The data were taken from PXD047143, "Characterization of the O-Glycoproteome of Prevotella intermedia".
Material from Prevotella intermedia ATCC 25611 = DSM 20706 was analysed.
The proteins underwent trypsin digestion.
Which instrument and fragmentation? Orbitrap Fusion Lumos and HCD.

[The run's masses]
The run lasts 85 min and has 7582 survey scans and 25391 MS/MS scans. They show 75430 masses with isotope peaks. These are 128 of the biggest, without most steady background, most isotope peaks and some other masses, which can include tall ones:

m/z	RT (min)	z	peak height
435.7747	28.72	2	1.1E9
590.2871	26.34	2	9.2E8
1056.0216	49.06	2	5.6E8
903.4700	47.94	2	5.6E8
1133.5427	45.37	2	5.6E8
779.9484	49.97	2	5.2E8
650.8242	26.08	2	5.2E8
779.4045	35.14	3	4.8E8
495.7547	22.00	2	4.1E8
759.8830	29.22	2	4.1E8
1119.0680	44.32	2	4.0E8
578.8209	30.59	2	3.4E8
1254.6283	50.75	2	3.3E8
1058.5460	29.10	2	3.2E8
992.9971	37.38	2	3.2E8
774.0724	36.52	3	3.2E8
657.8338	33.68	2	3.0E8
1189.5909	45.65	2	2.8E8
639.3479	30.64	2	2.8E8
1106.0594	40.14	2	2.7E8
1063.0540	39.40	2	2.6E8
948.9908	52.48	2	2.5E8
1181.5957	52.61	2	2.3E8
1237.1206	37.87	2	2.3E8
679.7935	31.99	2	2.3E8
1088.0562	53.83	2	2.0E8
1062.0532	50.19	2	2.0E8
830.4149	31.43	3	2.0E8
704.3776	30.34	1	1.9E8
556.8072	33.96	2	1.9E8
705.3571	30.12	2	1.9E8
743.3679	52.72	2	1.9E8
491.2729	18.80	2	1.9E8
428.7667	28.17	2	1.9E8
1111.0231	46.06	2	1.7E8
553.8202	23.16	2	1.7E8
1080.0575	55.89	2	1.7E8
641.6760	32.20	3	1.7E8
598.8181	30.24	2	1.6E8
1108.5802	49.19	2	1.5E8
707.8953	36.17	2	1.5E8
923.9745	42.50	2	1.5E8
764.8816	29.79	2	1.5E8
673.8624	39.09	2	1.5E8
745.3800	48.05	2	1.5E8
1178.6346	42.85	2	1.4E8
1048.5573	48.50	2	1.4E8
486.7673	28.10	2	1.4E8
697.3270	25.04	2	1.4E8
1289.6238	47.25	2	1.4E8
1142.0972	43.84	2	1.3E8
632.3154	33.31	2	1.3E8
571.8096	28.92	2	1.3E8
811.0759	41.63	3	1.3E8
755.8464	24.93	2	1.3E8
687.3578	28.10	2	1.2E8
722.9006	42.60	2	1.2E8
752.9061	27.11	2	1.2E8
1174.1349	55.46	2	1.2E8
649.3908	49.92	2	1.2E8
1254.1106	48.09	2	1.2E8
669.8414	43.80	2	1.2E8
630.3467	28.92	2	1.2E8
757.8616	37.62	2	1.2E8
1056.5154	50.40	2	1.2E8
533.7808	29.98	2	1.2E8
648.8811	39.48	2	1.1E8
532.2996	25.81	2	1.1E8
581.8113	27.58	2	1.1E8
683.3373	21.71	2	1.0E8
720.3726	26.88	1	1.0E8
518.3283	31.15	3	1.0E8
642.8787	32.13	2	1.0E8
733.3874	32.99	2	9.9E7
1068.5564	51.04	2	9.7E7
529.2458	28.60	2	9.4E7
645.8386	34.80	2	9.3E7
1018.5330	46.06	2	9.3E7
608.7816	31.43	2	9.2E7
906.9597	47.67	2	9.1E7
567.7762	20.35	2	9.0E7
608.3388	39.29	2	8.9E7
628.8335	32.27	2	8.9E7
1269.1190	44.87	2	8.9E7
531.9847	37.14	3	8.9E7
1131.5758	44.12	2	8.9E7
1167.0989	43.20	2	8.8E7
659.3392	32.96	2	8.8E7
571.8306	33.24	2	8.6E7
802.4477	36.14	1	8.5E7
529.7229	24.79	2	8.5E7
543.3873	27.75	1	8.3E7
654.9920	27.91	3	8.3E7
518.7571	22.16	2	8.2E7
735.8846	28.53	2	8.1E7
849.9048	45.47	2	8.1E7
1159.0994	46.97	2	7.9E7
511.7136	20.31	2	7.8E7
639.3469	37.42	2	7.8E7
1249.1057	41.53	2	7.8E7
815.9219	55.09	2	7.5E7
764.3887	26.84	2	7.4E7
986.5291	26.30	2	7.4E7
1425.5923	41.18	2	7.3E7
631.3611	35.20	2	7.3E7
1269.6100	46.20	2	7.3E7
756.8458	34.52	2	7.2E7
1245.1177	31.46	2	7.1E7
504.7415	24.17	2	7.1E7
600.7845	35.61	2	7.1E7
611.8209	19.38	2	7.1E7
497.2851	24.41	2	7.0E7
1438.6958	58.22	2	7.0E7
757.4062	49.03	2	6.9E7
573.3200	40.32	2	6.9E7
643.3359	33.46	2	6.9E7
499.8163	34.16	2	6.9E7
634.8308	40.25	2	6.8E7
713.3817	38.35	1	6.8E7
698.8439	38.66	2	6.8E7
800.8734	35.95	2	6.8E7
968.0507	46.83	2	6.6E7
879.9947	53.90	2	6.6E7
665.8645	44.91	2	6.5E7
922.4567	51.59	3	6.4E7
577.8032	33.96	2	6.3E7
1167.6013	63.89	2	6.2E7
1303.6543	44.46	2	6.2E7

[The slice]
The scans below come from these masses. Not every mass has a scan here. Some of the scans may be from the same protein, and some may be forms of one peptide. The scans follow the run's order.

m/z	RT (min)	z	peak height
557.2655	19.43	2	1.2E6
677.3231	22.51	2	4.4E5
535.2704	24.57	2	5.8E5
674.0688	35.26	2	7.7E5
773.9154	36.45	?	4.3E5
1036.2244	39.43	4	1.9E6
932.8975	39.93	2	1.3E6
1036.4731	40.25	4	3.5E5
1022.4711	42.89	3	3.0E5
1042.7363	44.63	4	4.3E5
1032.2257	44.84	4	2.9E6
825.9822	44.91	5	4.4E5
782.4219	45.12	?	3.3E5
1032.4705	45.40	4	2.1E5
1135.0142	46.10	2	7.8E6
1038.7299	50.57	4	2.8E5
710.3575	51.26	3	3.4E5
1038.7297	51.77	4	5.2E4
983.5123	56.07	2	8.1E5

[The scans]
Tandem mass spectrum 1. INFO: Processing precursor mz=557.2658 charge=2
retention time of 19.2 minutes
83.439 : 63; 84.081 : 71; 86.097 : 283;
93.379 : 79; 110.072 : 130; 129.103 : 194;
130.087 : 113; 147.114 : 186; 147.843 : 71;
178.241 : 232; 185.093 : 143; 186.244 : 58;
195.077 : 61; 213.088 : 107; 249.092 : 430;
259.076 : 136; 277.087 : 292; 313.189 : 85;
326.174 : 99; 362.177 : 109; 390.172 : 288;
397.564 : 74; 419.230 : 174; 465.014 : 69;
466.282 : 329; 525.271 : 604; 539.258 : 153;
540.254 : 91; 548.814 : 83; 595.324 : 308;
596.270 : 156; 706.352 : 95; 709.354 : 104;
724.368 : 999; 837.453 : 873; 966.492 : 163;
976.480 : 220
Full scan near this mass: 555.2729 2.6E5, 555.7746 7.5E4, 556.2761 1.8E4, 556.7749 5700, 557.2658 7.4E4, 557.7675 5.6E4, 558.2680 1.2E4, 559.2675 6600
Candidates: unknown

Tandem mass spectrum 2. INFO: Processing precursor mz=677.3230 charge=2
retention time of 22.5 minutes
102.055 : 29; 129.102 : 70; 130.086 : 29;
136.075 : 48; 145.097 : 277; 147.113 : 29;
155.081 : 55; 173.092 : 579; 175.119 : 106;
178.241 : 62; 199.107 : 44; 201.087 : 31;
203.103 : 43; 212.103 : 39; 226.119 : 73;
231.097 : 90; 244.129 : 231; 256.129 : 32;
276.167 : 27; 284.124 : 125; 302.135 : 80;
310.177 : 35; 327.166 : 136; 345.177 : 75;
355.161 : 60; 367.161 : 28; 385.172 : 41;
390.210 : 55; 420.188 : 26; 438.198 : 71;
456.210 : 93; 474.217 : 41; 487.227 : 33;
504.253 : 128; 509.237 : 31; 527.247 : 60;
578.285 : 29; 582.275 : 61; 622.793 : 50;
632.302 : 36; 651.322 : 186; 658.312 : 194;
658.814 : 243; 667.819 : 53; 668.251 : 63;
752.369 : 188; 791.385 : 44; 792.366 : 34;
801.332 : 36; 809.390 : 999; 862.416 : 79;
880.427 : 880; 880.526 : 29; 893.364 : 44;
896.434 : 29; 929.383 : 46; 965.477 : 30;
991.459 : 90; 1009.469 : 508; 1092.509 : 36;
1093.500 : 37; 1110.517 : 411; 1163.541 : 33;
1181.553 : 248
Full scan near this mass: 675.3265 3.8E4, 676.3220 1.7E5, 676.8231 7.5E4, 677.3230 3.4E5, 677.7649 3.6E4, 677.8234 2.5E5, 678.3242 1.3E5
Candidates:
1) TAATEAGTFNNTR 0.99
Source protein: 7-cyano-7-deazaguanine synthase (queC, A0A2D3L5Q5)
Peak identities: 175.12 -> y1 | 276.17 -> y2 | 390.21 -> y3 | 504.25 -> y4 | 651.32 -> y5 | 752.37 -> y6 | 809.39 -> y7 | 880.43 -> y8 | 1009.47 -> y9 | 1110.52 -> y10 | 1181.55 -> y11 | 173.09 -> b2 | 244.13 -> b3 | 345.18 -> b4 | 474.22 -> b5 | 487.23 -> y4-NH3 | 791.39 -> y7-H2O | 792.37 -> y7-NH3 | 862.42 -> y8-H2O | 991.46 -> y9-H2O | 1092.51 -> y10-H2O | 1093.50 -> y10-NH3 | 1163.54 -> y11-H2O | 582.28 -> y11-H2O(2+) | 155.08 -> b2-H2O | 226.12 -> b3-H2O | 327.17 -> b4-H2O | 456.21 -> b5-H2O | 527.25 -> b6-H2O | 145.10 -> a2 | 201.09 -> internal EA | 203.10 -> internal TE-CO | 231.10 -> internal TE | 284.12 -> internal ATE-H2O | 302.14 -> internal ATE | 420.19 -> internal GTFN | 102.06 -> imm(E)

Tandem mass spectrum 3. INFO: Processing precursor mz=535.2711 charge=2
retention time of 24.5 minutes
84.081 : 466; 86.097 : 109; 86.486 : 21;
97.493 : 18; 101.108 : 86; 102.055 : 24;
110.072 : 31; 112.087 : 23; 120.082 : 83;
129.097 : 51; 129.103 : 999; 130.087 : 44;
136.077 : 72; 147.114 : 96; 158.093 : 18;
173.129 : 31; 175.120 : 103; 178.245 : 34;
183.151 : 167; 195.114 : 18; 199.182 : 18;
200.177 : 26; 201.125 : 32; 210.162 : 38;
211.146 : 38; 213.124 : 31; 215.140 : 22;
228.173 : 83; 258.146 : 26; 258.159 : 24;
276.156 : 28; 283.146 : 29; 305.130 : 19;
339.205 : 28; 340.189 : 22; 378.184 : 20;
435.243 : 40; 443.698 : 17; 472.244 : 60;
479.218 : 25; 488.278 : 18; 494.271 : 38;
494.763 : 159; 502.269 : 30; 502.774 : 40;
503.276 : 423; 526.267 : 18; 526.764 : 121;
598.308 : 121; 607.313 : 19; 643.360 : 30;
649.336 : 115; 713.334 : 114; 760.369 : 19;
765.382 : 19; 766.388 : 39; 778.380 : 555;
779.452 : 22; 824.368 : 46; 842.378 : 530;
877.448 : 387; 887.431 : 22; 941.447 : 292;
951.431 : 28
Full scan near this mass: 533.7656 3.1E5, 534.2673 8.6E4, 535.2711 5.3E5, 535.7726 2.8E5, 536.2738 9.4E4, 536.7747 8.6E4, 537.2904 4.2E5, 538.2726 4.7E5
Candidates:
1) KVEDYLM(ox)R 0.99
Source protein: Endonuclease III (nth, A0A2M8TLX4)
Peak identities: 175.12 -> y1 | 435.24 -> y3 | 598.31 -> y4 | 713.33 -> y5 | 842.38 -> y6 | 941.45 -> y7 | 228.17 -> b2 | 472.24 -> b4 | 158.09 -> y1-NH3 | 258.16 -> y2-CH4SO | 305.13 -> y2-NH3 | 649.34 -> y5-CH4SO | 778.38 -> y6-CH4SO | 824.37 -> y6-H2O | 877.45 -> y7-CH4SO | 210.16 -> b2-H2O | 211.15 -> b2-NH3 | 339.21 -> b3-H2O | 340.19 -> b3-NH3 | 101.11 -> a1 | 200.18 -> a2 | 503.28 -> p-CH4SO(2+) | 526.27 -> p-H2O(2+) | 526.76 -> p-NH3(2+) | 84.08 -> imm(K-NH3) | 86.10 -> imm(L/I) | 102.06 -> imm(E) | 112.09 -> imm(R-NH3) | 136.08 -> imm(Y)

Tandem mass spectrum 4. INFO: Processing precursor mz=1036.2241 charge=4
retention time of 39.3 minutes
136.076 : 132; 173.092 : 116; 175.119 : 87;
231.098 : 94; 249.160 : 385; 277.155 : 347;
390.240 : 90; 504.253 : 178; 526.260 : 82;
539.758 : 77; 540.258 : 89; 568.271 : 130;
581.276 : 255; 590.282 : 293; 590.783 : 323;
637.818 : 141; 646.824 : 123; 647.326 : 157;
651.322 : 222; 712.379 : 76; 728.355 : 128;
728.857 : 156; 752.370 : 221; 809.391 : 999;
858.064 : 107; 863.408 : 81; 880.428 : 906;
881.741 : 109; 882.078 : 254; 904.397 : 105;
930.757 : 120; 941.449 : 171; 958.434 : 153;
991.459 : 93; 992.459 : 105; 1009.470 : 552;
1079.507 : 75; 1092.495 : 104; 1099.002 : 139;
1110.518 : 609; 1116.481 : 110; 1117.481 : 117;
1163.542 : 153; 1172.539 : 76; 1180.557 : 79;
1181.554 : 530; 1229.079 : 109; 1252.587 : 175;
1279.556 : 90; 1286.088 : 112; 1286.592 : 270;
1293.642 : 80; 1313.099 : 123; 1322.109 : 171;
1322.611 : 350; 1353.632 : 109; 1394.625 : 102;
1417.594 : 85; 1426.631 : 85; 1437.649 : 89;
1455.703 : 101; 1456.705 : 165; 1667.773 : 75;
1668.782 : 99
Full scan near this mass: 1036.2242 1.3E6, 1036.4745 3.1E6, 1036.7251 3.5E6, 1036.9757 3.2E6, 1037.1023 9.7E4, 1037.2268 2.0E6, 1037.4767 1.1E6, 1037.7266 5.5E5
Relative to scan 2, the neutral mass is about 2788.24 Da heavier. The peaks in common include scan 2's y4, y5, y6, y7, y8, y9, y10 and y11.
Candidates:
1) IYIANHGGDHTIYPDC(cam)RPDFIDAM(ox)TAATEAGTFNNTR 0.99
Source protein: 7-cyano-7-deazaguanine synthase (queC, A0A2D3L5Q5)
Peak identities: 175.12 -> y1 | 504.25 -> y4 | 651.32 -> y5 | 752.37 -> y6 | 809.39 -> y7 | 880.43 -> y8 | 1009.47 -> y9 | 1110.52 -> y10 | 1181.55 -> y11 | 1252.59 -> y12 | 1353.63 -> y13 | 277.16 -> b2 | 390.24 -> b3 | 712.38 -> b6 | 941.45 -> b9 | 539.76 -> b10(2+) | 590.28 -> b11(2+) | 646.82 -> b12(2+) | 1455.70 -> b13 | 728.36 -> b13(2+) | 1667.77 -> b15 | 992.46 -> b17(2+) | 1286.09 -> b22(2+) | 863.41 -> y8-NH3 | 991.46 -> y9-H2O | 1163.54 -> y11-H2O | 581.28 -> b11-H2O(2+) | 637.82 -> b12-H2O(2+) | 1313.10 -> b23-NH3(2+) | 249.16 -> a2 | 173.09 -> internal TA | 231.10 -> internal TE | 136.08 -> imm(Y) | 540.26 -> b10(2+) M+1 | 590.78 -> b11(2+) M+1 | 647.33 -> b12(2+) M+1 | 728.86 -> b13(2+) M+1 | 1286.59 -> b22(2+) M+1 | 1456.71 -> b13 M+1 | 1668.78 -> b15 M+1

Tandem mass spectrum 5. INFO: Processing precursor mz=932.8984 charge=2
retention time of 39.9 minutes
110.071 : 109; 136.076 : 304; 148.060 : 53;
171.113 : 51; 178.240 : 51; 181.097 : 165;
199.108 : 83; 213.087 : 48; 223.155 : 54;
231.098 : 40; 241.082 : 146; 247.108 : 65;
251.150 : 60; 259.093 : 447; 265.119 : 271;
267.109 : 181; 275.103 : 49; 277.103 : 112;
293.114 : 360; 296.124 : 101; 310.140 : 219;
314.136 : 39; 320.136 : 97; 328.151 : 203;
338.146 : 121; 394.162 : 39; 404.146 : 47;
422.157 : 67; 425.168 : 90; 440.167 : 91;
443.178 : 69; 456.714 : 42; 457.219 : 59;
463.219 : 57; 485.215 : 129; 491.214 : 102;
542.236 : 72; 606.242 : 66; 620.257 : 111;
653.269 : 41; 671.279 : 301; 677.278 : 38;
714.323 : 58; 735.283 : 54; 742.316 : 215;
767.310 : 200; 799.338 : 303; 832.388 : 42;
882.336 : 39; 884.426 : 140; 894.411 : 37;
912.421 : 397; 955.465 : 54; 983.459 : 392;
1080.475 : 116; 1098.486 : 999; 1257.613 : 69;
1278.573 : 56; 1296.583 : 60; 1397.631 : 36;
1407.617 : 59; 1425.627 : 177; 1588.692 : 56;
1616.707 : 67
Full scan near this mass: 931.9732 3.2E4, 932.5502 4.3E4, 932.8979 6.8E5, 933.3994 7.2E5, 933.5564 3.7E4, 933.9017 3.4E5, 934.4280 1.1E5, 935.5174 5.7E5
Candidates:
1) HEAFGEAGLADPTEYEE 0.99
Source protein: 7-cyano-7-deazaguanine synthase (queC, A0A2D3L5Q5)
Peak identities: 148.06 -> y1 | 277.10 -> y2 | 440.17 -> y3 | 767.31 -> y6 | 882.34 -> y7 | 267.11 -> b2 | 338.15 -> b3 | 485.22 -> b4 | 542.24 -> b5 | 671.28 -> b6 | 742.32 -> b7 | 799.34 -> b8 | 912.42 -> b9 | 456.71 -> b9(2+) | 983.46 -> b10 | 1098.49 -> b11 | 1296.58 -> b13 | 1425.63 -> b14 | 1588.69 -> b15 | 259.09 -> y2-H2O | 422.16 -> y3-H2O | 320.14 -> b3-H2O | 653.27 -> b6-H2O | 894.41 -> b9-H2O | 1080.48 -> b11-H2O | 1278.57 -> b13-H2O | 1407.62 -> b14-H2O | 457.22 -> a4 | 714.32 -> a7 | 884.43 -> a9 | 955.47 -> a10 | 1397.63 -> a14 | 171.11 -> internal GL | 181.10 -> internal PT-H2O | 199.11 -> internal PT | 213.09 -> internal DP | 231.10 -> internal TE | 265.12 -> internal EY-CO | 275.10 -> internal EY-H2O | 293.11 -> internal EY | 296.12 -> internal DPT-H2O | 310.14 -> internal PTE-H2O | 314.14 -> internal DPT | 328.15 -> internal PTE | 394.16 -> internal TEY | 443.18 -> internal DPTE | 491.21 -> internal PTEY | 620.26 -> internal PTEYE | 110.07 -> imm(H) | 136.08 -> imm(Y)

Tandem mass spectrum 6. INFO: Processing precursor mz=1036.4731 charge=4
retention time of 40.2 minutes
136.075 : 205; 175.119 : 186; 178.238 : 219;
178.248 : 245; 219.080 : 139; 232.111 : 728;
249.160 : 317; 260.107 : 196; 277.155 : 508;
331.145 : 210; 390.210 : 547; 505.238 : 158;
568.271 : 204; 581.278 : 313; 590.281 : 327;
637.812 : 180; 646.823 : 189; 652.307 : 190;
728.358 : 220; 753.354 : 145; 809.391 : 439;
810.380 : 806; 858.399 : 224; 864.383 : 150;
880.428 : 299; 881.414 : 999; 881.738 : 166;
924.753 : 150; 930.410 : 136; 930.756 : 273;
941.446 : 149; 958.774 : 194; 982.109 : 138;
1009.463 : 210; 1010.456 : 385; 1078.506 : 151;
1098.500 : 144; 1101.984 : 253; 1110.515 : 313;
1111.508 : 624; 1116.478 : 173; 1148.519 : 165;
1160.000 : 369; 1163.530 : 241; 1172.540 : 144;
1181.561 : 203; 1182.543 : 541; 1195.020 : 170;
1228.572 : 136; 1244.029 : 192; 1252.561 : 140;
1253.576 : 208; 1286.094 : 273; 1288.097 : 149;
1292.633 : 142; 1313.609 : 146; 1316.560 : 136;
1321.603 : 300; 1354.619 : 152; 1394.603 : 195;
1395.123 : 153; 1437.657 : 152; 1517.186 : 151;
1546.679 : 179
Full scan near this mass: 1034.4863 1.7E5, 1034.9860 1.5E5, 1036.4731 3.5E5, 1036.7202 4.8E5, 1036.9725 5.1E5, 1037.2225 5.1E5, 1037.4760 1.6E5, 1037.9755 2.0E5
Compared with scan 4, the neutral mass is about 1.00 Da heavier. Shared peaks include scan 4's b2, b9, b11(2+), b12(2+), b13(2+), b22(2+) and y1. Moved by the same mass: scan 4's y4 to 505.24, y5 to 652.31, y6 to 753.35, y7 to 810.38, y8 to 881.41.
Candidates:
1) IYIANHGGDHTIYPDC(cam)RPDFIDAM(ox)TAATEAGTFN(deam)NTR 0.95
Source protein: 7-cyano-7-deazaguanine synthase (queC, A0A2D3L5Q5)
Peak identities: 175.12 -> y1 | 390.21 -> y3 | 505.24 -> y4 | 652.31 -> y5 | 753.35 -> y6 | 810.38 -> y7 | 881.41 -> y8 | 1010.46 -> y9 | 1111.51 -> y10 | 1182.54 -> y11 | 1253.58 -> y12 | 1354.62 -> y13 | 864.38 -> y23(3+) | 277.16 -> b2 | 941.45 -> b9 | 1078.51 -> b10 | 590.28 -> b11(2+) | 1292.63 -> b12 | 646.82 -> b12(2+) | 728.36 -> b13(2+) | 1098.50 -> b19(2+) | 1228.57 -> b21(2+) | 1286.09 -> b22(2+) | 1321.60 -> b23(2+) | 1395.12 -> b24(2+) | 930.41 -> b24(3+) | 1437.66 -> y14-CH4SO | 809.39 -> b8-NH3 | 581.28 -> b11-H2O(2+) | 637.81 -> b12-H2O(2+) | 1163.53 -> b20-NH3(2+) | 249.16 -> a2 | 219.08 -> internal AM(ox) | 136.08 -> imm(Y)

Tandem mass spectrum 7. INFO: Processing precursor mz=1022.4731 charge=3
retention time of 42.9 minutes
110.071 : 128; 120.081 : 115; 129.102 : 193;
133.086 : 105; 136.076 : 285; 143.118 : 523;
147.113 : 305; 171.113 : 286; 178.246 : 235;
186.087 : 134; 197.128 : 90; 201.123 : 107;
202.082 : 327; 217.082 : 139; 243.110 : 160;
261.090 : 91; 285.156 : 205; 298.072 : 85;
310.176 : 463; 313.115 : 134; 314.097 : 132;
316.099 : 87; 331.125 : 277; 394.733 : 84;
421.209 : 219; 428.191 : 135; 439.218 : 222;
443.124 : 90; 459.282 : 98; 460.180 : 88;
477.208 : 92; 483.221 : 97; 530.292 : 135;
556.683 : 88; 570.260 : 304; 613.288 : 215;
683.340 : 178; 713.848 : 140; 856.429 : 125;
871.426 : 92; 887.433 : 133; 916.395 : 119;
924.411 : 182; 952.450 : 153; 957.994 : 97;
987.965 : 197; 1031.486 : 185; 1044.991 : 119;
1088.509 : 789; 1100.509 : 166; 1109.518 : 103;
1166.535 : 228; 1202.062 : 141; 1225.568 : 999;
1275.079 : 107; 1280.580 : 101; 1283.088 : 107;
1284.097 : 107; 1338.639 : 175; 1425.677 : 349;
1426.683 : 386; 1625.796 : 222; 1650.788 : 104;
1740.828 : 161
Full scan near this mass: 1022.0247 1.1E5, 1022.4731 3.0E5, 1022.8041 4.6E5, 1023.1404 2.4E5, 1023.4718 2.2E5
Candidates:
1) GINSEYANQNAYDSISIHGGSGFIMEYK 0.99
Source protein: Acyl-CoA dehydrogenase (PI172_1563, A0AAD1F7T6)
Peak identities: 147.11 -> y1 | 310.18 -> y2 | 439.22 -> y3 | 570.26 -> y4 | 683.34 -> y5 | 887.43 -> y7 | 1031.49 -> y9 | 1088.51 -> y10 | 1225.57 -> y11 | 613.29 -> y11(2+) | 1338.64 -> y12 | 1425.68 -> y13 | 1625.80 -> y15 | 1740.83 -> y16 | 952.45 -> y17(2+) | 987.97 -> y18(2+) | 1044.99 -> y19(2+) | 1283.09 -> y23(2+) | 171.11 -> b2 | 285.16 -> b3 | 129.10 -> y1-H2O | 421.21 -> y3-H2O | 1100.51 -> y20-NH3(2+) | 483.22 -> b5-H2O | 143.12 -> a2 | 186.09 -> internal AN | 201.12 -> internal SI | 202.08 -> internal NS | 217.08 -> internal SE | 243.11 -> internal NQ | 261.09 -> internal ME | 313.12 -> internal NSE-H2O | 331.13 -> internal NSE | 428.19 -> internal ANQN | 477.21 -> internal YANQ | 110.07 -> imm(H) | 120.08 -> imm(F) | 136.08 -> imm(Y) | 1426.68 -> y13 M+1

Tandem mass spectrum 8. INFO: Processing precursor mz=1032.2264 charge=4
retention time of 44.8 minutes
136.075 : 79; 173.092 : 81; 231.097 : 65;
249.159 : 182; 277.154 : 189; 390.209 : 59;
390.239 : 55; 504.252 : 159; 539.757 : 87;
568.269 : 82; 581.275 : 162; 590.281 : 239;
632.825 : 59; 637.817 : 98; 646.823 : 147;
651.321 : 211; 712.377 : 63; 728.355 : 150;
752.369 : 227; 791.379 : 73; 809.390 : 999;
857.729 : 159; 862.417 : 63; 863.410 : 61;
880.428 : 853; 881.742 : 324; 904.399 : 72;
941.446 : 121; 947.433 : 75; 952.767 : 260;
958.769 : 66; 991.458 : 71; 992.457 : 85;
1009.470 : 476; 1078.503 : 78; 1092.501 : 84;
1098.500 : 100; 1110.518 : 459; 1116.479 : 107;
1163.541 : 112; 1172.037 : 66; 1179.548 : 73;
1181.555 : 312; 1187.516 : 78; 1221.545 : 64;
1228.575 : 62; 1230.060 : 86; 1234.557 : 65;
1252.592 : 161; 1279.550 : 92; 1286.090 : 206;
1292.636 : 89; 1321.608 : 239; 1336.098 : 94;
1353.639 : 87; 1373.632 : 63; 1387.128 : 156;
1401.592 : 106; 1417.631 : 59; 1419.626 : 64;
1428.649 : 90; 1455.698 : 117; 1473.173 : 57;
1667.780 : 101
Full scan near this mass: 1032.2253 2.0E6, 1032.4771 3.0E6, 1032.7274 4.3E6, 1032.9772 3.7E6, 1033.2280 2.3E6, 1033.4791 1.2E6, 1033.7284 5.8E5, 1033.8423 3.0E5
Against scan 4, this peptide measures about 15.99 Da lighter. Shared peaks include that scan's y6, y7, y8, y9, y10, y11, y12 and y13.
Candidates:
1) IYIANHGGDHTIYPDC(cam)RPDFIDAMTAATEAGTFNNTR 0.99
Source protein: 7-cyano-7-deazaguanine synthase (queC, A0A2D3L5Q5)
Peak identities: 390.21 -> y3 | 504.25 -> y4 | 651.32 -> y5 | 752.37 -> y6 | 809.39 -> y7 | 880.43 -> y8 | 1009.47 -> y9 | 1110.52 -> y10 | 1181.56 -> y11 | 1252.59 -> y12 | 1353.64 -> y13 | 1230.06 -> y22(2+) | 1336.10 -> y24(2+) | 1417.63 -> y25(2+) | 277.15 -> b2 | 390.24 -> b3 | 712.38 -> b6 | 941.45 -> b9 | 1078.50 -> b10 | 539.76 -> b10(2+) | 1179.55 -> b11 | 590.28 -> b11(2+) | 1292.64 -> b12 | 646.82 -> b12(2+) | 1455.70 -> b13 | 728.36 -> b13(2+) | 1667.78 -> b15 | 992.46 -> b17(2+) | 1098.50 -> b19(2+) | 1172.04 -> b20(2+) | 1228.58 -> b21(2+) | 1286.09 -> b22(2+) | 857.73 -> b22(3+) | 1321.61 -> b23(2+) | 1387.13 -> b24(2+) | 958.77 -> b25(3+) | 1473.17 -> b26(2+) | 791.38 -> y7-H2O | 862.42 -> y8-H2O | 991.46 -> y9-H2O | 1092.50 -> y10-H2O | 1163.54 -> y11-H2O | 1221.55 -> y22-NH3(2+) | 581.28 -> b11-H2O(2+) | 637.82 -> b12-H2O(2+) | 1428.65 -> b25-H2O(2+) | 249.16 -> a2 | 173.09 -> internal TA | 231.10 -> internal TE | 136.08 -> imm(Y)

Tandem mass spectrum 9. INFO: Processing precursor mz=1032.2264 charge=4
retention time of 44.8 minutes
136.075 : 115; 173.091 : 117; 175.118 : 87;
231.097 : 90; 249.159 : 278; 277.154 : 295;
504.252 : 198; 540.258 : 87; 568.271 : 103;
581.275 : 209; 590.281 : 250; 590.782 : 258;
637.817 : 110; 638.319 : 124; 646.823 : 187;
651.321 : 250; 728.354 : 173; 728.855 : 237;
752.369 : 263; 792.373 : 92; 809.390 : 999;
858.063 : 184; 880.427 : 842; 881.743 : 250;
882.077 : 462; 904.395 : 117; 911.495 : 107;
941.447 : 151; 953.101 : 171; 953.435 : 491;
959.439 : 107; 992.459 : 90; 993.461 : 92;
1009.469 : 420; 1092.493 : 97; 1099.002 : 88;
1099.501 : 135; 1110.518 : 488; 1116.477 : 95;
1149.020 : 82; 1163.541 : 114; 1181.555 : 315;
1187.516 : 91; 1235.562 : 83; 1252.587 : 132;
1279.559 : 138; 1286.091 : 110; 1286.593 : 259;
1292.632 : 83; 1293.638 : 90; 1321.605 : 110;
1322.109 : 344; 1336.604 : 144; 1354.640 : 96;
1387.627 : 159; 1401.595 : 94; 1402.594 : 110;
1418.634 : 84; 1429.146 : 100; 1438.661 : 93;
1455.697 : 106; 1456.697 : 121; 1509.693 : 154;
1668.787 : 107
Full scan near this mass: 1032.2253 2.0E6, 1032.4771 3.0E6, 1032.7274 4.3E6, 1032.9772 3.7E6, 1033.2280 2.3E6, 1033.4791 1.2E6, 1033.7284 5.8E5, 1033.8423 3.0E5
The same precursor as scan 8 and at about the same time. The peaks in common include scan 8's y5, y6, y7, y8, y9, y10, y11 and y12.
Candidates:
1) IYIANHGGDHTIYPDC(cam)RPDFIDAMTAATEAGTFNNTR 0.99
Source protein: 7-cyano-7-deazaguanine synthase (queC, A0A2D3L5Q5)
Peak identities: 175.12 -> y1 | 504.25 -> y4 | 651.32 -> y5 | 752.37 -> y6 | 809.39 -> y7 | 880.43 -> y8 | 1009.47 -> y9 | 1110.52 -> y10 | 1181.56 -> y11 | 1252.59 -> y12 | 277.15 -> b2 | 941.45 -> b9 | 590.28 -> b11(2+) | 1292.63 -> b12 | 646.82 -> b12(2+) | 1455.70 -> b13 | 728.35 -> b13(2+) | 992.46 -> b17(2+) | 1286.09 -> b22(2+) | 1321.61 -> b23(2+) | 1163.54 -> y11-H2O | 1235.56 -> y12-NH3 | 1336.60 -> y13-NH3 | 581.28 -> b11-H2O(2+) | 637.82 -> b12-H2O(2+) | 1429.15 -> b25-NH3(2+) | 249.16 -> a2 | 173.09 -> internal TA | 231.10 -> internal TE | 136.08 -> imm(Y) | 590.78 -> b11(2+) M+1 | 638.32 -> b12-H2O(2+) M+1 | 728.86 -> b13(2+) M+1 | 1286.59 -> b22(2+) M+1 | 1293.64 -> b12 M+1 | 1456.70 -> b13 M+1

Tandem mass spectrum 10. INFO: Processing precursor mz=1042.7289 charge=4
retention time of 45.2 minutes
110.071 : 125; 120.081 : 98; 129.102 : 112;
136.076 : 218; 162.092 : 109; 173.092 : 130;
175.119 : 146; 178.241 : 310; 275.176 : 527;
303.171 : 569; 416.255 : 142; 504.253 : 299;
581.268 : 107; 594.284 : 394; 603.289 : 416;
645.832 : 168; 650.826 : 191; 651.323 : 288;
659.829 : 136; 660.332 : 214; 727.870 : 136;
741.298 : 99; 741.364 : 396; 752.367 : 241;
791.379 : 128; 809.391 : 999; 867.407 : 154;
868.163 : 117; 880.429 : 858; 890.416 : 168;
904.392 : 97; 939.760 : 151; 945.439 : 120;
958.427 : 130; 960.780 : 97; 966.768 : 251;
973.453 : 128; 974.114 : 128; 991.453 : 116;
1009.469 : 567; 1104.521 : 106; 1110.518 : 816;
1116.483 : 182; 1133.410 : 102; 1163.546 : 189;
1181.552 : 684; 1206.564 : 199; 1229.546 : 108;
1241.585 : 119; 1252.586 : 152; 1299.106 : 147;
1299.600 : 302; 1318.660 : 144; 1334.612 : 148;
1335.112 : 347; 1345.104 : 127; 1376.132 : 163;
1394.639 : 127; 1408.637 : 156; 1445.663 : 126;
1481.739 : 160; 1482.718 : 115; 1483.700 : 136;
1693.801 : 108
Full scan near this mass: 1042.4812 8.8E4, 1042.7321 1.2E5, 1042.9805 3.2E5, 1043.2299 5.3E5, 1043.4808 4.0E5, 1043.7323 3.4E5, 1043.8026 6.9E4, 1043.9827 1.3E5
Relative to scan 4, the neutral mass is about 26.02 Da heavier. Shared peaks include that scan's y5, y6, y7, y8, y9, y10, y11 and y12. Shifted by that mass, divided by the ion's charge: that scan's b2 to 303.17, b3 to 416.26, b11(2+) to 603.29, b12(2+) to 659.83, b13(2+) to 741.36.
Candidates:
1) (+26)-IYIANHGGDHTIYPDC(cam)RPDFIDAM(ox)TAATEAGTFNNTR 0.85
Source protein: 7-cyano-7-deazaguanine synthase (queC, A0A2D3L5Q5)
Peak identities: 175.12 -> y1 | 504.25 -> y4 | 651.32 -> y5 | 752.37 -> y6 | 809.39 -> y7 | 880.43 -> y8 | 1009.47 -> y9 | 1110.52 -> y10 | 1181.55 -> y11 | 1252.59 -> y12 | 303.17 -> b2 | 416.26 -> b3 | 1104.52 -> b10 | 603.29 -> b11(2+) | 1318.66 -> b12 | 659.83 -> b12(2+) | 741.36 -> b13(2+) | 1693.80 -> b15 | 1241.59 -> b21(2+) | 1299.11 -> b22(2+) | 1334.61 -> b23(2+) | 791.38 -> y7-H2O | 991.45 -> y9-H2O | 1163.55 -> y11-H2O | 1229.55 -> y22-NH3(2+) | 594.28 -> b11-H2O(2+) | 650.83 -> b12-H2O(2+) | 275.18 -> a2 | 173.09 -> internal TA | 741.30 -> internal PDC(cam)RPD | 110.07 -> imm(H) | 120.08 -> imm(F) | 136.08 -> imm(Y) | 660.33 -> b12(2+) M+1 | 1299.60 -> b22(2+) M+1 | 1335.11 -> b23(2+) M+1

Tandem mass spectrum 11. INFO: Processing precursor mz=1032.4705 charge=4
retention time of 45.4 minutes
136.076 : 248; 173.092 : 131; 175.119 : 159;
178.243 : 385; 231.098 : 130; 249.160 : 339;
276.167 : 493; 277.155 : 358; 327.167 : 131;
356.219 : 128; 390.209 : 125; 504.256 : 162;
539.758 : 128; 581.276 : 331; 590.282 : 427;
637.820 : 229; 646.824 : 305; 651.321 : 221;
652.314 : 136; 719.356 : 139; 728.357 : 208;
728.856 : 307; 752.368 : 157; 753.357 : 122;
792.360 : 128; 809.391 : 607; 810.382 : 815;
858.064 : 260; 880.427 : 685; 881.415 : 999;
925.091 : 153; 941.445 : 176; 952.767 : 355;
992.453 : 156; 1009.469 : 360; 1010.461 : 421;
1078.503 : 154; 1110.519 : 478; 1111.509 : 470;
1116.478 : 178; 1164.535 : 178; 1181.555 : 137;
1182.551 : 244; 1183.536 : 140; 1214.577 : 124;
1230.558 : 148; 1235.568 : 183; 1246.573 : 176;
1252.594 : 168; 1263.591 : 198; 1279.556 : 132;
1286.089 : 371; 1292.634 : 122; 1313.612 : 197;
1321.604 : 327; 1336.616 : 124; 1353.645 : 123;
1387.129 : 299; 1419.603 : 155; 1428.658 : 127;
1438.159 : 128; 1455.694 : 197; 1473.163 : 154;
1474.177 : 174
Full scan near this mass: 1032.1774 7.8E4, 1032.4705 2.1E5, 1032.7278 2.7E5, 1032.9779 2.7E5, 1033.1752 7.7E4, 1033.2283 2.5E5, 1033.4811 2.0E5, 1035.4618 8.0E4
Candidates:
1) IYIANHGGDHTIYPDC(cam)RPDFIDAMTAATEAGTFNNTR at M+1 0.70
Source protein: 7-cyano-7-deazaguanine synthase (queC, A0A2D3L5Q5), if the peptide is right
Peak identities: 175.12 -> y1 | 276.17 -> y2 | 390.21 -> y3 | 504.26 -> y4 | 651.32 -> y5 | 752.37 -> y6 | 809.39 -> y7 | 880.43 -> y8 | 1009.47 -> y9 | 1110.52 -> y10 | 1181.56 -> y11 | 1252.59 -> y12 | 1353.65 -> y13 | 1474.18 -> y26(2+) | 277.16 -> b2 | 941.45 -> b9 | 1078.50 -> b10 | 539.76 -> b10(2+) | 590.28 -> b11(2+) | 1292.63 -> b12 | 646.82 -> b12(2+) | 1455.69 -> b13 | 728.36 -> b13(2+) | 992.45 -> b17(2+) | 1286.09 -> b22(2+) | 1321.60 -> b23(2+) | 881.42 -> b23(3+) | 1387.13 -> b24(2+) | 925.09 -> b24(3+) | 1473.16 -> b26(2+) | 792.36 -> y7-NH3 | 1164.54 -> y11-NH3 | 1235.57 -> y12-NH3 | 1336.62 -> y13-NH3 | 581.28 -> b11-H2O(2+) | 637.82 -> b12-H2O(2+) | 719.36 -> b13-H2O(2+) | 1428.66 -> b25-H2O(2+) | 249.16 -> a2 | 173.09 -> internal TA | 231.10 -> internal TE | 136.08 -> imm(Y) | 728.86 -> b13(2+) M+1 | 1182.55 -> y11 M+1

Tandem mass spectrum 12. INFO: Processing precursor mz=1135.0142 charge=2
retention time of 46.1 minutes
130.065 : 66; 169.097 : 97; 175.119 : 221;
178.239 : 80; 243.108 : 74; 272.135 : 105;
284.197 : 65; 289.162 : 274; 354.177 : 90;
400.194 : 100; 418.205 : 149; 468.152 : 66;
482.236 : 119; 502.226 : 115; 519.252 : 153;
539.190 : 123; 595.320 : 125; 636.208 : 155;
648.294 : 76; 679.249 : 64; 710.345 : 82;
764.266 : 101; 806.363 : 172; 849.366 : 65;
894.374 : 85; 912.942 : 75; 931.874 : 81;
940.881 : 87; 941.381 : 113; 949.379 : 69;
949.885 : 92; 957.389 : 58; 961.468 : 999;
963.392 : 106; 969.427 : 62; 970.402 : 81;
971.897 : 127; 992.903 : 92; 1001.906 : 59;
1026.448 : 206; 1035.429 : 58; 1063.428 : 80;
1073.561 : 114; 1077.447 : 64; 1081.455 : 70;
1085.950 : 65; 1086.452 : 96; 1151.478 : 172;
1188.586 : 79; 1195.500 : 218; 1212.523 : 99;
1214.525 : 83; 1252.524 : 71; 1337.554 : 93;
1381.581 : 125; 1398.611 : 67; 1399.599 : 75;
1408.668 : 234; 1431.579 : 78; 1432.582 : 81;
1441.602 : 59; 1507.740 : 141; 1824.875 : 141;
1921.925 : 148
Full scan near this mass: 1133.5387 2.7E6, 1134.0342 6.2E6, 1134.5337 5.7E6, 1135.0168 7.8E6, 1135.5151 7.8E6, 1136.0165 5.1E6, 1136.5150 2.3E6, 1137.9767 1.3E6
Candidates: unassigned

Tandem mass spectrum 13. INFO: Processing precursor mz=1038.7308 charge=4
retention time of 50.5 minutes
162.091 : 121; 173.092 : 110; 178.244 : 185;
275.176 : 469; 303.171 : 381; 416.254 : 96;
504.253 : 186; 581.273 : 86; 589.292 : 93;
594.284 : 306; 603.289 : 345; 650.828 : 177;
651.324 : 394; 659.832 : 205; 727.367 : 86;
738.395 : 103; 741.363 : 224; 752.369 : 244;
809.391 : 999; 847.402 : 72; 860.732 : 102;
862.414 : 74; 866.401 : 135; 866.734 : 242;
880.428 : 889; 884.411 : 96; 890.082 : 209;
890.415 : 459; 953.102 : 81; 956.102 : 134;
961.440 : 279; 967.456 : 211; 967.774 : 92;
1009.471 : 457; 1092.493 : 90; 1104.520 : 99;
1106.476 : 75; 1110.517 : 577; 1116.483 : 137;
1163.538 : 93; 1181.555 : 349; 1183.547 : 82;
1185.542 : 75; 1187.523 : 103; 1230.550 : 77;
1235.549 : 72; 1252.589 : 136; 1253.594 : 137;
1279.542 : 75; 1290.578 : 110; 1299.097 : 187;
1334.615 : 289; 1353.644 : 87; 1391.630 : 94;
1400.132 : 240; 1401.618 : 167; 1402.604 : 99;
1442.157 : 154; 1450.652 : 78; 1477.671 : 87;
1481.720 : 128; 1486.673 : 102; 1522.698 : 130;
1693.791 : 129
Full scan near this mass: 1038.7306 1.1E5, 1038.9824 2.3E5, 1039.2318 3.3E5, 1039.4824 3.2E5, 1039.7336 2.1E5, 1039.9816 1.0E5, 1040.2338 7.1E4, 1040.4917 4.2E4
Against scan 10, this peptide measures about 15.99 Da lighter. Shared peaks include scan 10's y5, y6, y7, y8, y9, y10, y11 and y12.
Candidates:
1) (+26)-IYIANHGGDHTIYPDC(cam)RPDFIDAMTAATEAGTFNNTR 0.85
Source protein: 7-cyano-7-deazaguanine synthase (queC, A0A2D3L5Q5)
Peak identities: 504.25 -> y4 | 651.32 -> y5 | 752.37 -> y6 | 809.39 -> y7 | 880.43 -> y8 | 1009.47 -> y9 | 1110.52 -> y10 | 1181.56 -> y11 | 1252.59 -> y12 | 1353.64 -> y13 | 303.17 -> b2 | 416.25 -> b3 | 738.40 -> b6 | 967.46 -> b9 | 1104.52 -> b10 | 603.29 -> b11(2+) | 659.83 -> b12(2+) | 1481.72 -> b13 | 741.36 -> b13(2+) | 1693.79 -> b15 | 847.40 -> b15(2+) | 1299.10 -> b22(2+) | 866.40 -> b22(3+) | 1334.62 -> b23(2+) | 890.08 -> b23(3+) | 1400.13 -> b24(2+) | 1450.65 -> b25(2+) | 862.41 -> y8-H2O | 1163.54 -> y11-H2O | 594.28 -> b11-H2O(2+) | 650.83 -> b12-H2O(2+) | 1290.58 -> b22-NH3(2+) | 1391.63 -> b24-NH3(2+) | 1442.16 -> b25-NH3(2+) | 1477.67 -> b26-NH3(2+) | 275.18 -> a2 | 173.09 -> internal TA | 866.73 -> b22(3+) M+1 | 890.42 -> b23(3+) M+1 | 1253.59 -> y12 M+1

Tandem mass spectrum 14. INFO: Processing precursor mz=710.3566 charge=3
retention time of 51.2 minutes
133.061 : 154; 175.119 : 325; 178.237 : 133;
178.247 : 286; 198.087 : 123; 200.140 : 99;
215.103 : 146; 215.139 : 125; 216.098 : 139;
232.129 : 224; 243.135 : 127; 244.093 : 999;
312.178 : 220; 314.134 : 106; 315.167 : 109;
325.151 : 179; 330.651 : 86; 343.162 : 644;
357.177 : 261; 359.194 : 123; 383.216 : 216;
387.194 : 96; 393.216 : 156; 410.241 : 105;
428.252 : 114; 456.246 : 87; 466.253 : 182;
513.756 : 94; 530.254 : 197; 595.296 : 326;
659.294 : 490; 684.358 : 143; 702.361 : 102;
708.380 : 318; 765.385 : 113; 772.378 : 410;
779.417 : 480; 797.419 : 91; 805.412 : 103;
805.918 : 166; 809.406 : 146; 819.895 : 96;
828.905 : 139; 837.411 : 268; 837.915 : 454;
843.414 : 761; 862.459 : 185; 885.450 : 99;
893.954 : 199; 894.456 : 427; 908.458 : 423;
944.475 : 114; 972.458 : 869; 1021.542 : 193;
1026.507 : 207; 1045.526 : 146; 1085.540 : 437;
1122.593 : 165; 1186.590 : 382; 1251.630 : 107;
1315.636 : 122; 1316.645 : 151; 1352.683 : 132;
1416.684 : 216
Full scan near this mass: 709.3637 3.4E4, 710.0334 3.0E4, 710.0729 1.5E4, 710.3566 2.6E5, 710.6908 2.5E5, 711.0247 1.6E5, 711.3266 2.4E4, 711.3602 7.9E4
Candidates: unassigned

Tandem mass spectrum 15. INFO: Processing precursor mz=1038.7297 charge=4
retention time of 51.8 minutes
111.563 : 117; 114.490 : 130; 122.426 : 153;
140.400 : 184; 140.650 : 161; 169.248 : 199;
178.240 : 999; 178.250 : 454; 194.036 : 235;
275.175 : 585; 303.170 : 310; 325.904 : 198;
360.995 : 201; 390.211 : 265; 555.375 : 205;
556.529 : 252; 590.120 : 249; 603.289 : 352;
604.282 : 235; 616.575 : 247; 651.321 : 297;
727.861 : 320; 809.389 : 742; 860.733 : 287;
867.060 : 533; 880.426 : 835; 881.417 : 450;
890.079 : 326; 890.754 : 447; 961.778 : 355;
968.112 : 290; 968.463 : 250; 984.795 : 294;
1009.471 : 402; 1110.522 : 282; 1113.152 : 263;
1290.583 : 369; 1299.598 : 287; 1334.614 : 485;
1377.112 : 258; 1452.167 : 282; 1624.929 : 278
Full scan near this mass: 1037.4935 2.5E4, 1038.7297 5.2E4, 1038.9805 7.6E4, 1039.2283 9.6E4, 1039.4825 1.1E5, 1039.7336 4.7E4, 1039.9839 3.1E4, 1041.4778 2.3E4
Candidates:
1) (+26)-IYIANHGGDHTIYPDC(cam)RPDFIDAMTAATEAGTFNNTR 0.35
Source protein: 7-cyano-7-deazaguanine synthase (queC, A0A2D3L5Q5), if the peptide is right
Peak identities: 390.21 -> y3 | 651.32 -> y5 | 809.39 -> y7 | 880.43 -> y8 | 1009.47 -> y9 | 1110.52 -> y10 | 303.17 -> b2 | 603.29 -> b11(2+) | 1334.61 -> b23(2+) | 890.08 -> b23(3+) | 1290.58 -> b22-NH3(2+) | 275.18 -> a2

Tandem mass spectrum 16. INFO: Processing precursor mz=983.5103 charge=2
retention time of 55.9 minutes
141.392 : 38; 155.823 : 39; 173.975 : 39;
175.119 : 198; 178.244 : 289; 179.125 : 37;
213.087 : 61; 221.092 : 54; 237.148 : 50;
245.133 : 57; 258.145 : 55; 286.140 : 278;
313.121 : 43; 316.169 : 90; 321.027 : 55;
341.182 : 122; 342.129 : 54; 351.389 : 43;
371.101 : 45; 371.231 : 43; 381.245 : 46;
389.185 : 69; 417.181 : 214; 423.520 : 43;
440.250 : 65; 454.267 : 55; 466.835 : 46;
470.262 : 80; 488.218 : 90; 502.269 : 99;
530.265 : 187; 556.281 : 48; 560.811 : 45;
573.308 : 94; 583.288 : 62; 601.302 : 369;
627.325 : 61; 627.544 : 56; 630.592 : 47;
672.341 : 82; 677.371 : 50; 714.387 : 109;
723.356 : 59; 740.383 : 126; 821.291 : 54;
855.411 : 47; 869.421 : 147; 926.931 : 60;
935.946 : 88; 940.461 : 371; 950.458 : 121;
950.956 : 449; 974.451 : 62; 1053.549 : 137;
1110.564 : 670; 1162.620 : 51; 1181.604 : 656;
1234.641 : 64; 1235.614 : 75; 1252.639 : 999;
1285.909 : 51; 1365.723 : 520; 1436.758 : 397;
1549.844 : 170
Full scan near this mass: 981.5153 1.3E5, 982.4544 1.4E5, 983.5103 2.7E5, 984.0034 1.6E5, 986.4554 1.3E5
Candidates:
1) N(deam)GIMLAIAAGIAESHNLNR 0.98
Source protein: 7-cyano-7-deazaguanine synthase (queC, A0A2D3L5Q5)
Peak identities: 175.12 -> y1 | 740.38 -> y6 | 869.42 -> y7 | 940.46 -> y8 | 1053.55 -> y9 | 1110.56 -> y10 | 1181.60 -> y11 | 1252.64 -> y12 | 1365.72 -> y13 | 1436.76 -> y14 | 1549.84 -> y15 | 286.14 -> b3 | 417.18 -> b4 | 530.27 -> b5 | 601.30 -> b6 | 714.39 -> b7 | 723.36 -> y6-NH3 | 1234.64 -> y12-H2O | 1235.61 -> y12-NH3 | 583.29 -> b6-H2O | 258.15 -> a3 | 389.19 -> a4 | 502.27 -> a5 | 573.31 -> a6 | 245.13 -> internal IM | 316.17 -> internal MLA

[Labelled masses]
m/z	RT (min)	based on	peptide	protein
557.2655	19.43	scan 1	unlabelled	-
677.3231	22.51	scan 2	TAATEAGTFNNTR	queC
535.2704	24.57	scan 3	KVEDYLM(ox)R	nth
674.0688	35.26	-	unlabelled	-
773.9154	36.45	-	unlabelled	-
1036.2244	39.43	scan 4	IYIANHGGDHTIYPDC(cam)RPDFIDAM(ox)TAATEAGTFNNTR	queC
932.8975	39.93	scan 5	HEAFGEAGLADPTEYEE	queC
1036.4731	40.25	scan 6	IYIANHGGDHTIYPDC(cam)RPDFIDAM(ox)TAATEAGTFN(deam)NTR	queC
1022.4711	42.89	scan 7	GINSEYANQNAYDSISIHGGSGFIMEYK	Acyl-CoA dehydrogenase (A0AAD1F7T6)
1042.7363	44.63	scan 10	(+26)-IYIANHGGDHTIYPDC(cam)RPDFIDAM(ox)TAATEAGTFNNTR	queC
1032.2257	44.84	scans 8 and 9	IYIANHGGDHTIYPDC(cam)RPDFIDAMTAATEAGTFNNTR	queC
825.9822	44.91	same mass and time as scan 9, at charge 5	IYIANHGGDHTIYPDC(cam)RPDFIDAMTAATEAGTFNNTR	queC
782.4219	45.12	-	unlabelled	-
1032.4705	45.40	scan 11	IYIANHGGDHTIYPDC(cam)RPDFIDAMTAATEAGTFNNTR at M+1 (uncertain)	queC, if the peptide is right
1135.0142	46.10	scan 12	unlabelled	-
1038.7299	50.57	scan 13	(+26)-IYIANHGGDHTIYPDC(cam)RPDFIDAMTAATEAGTFNNTR	queC
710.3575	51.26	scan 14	unlabelled	-
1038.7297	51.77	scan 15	(+26)-IYIANHGGDHTIYPDC(cam)RPDFIDAMTAATEAGTFNNTR (only a guess)	queC, if the peptide is right
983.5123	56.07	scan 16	N(deam)GIMLAIAAGIAESHNLNR	queC

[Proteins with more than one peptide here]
- Scans 2, 4, 5, 6, 8, 9, 10, 13 and 16: 4 peptides of 7-cyano-7-deazaguanine synthase (queC, A0A2D3L5Q5). These scans cover residues 98-153 and 201-217 of its 217 residues. Scans 11 and 15 may belong here too.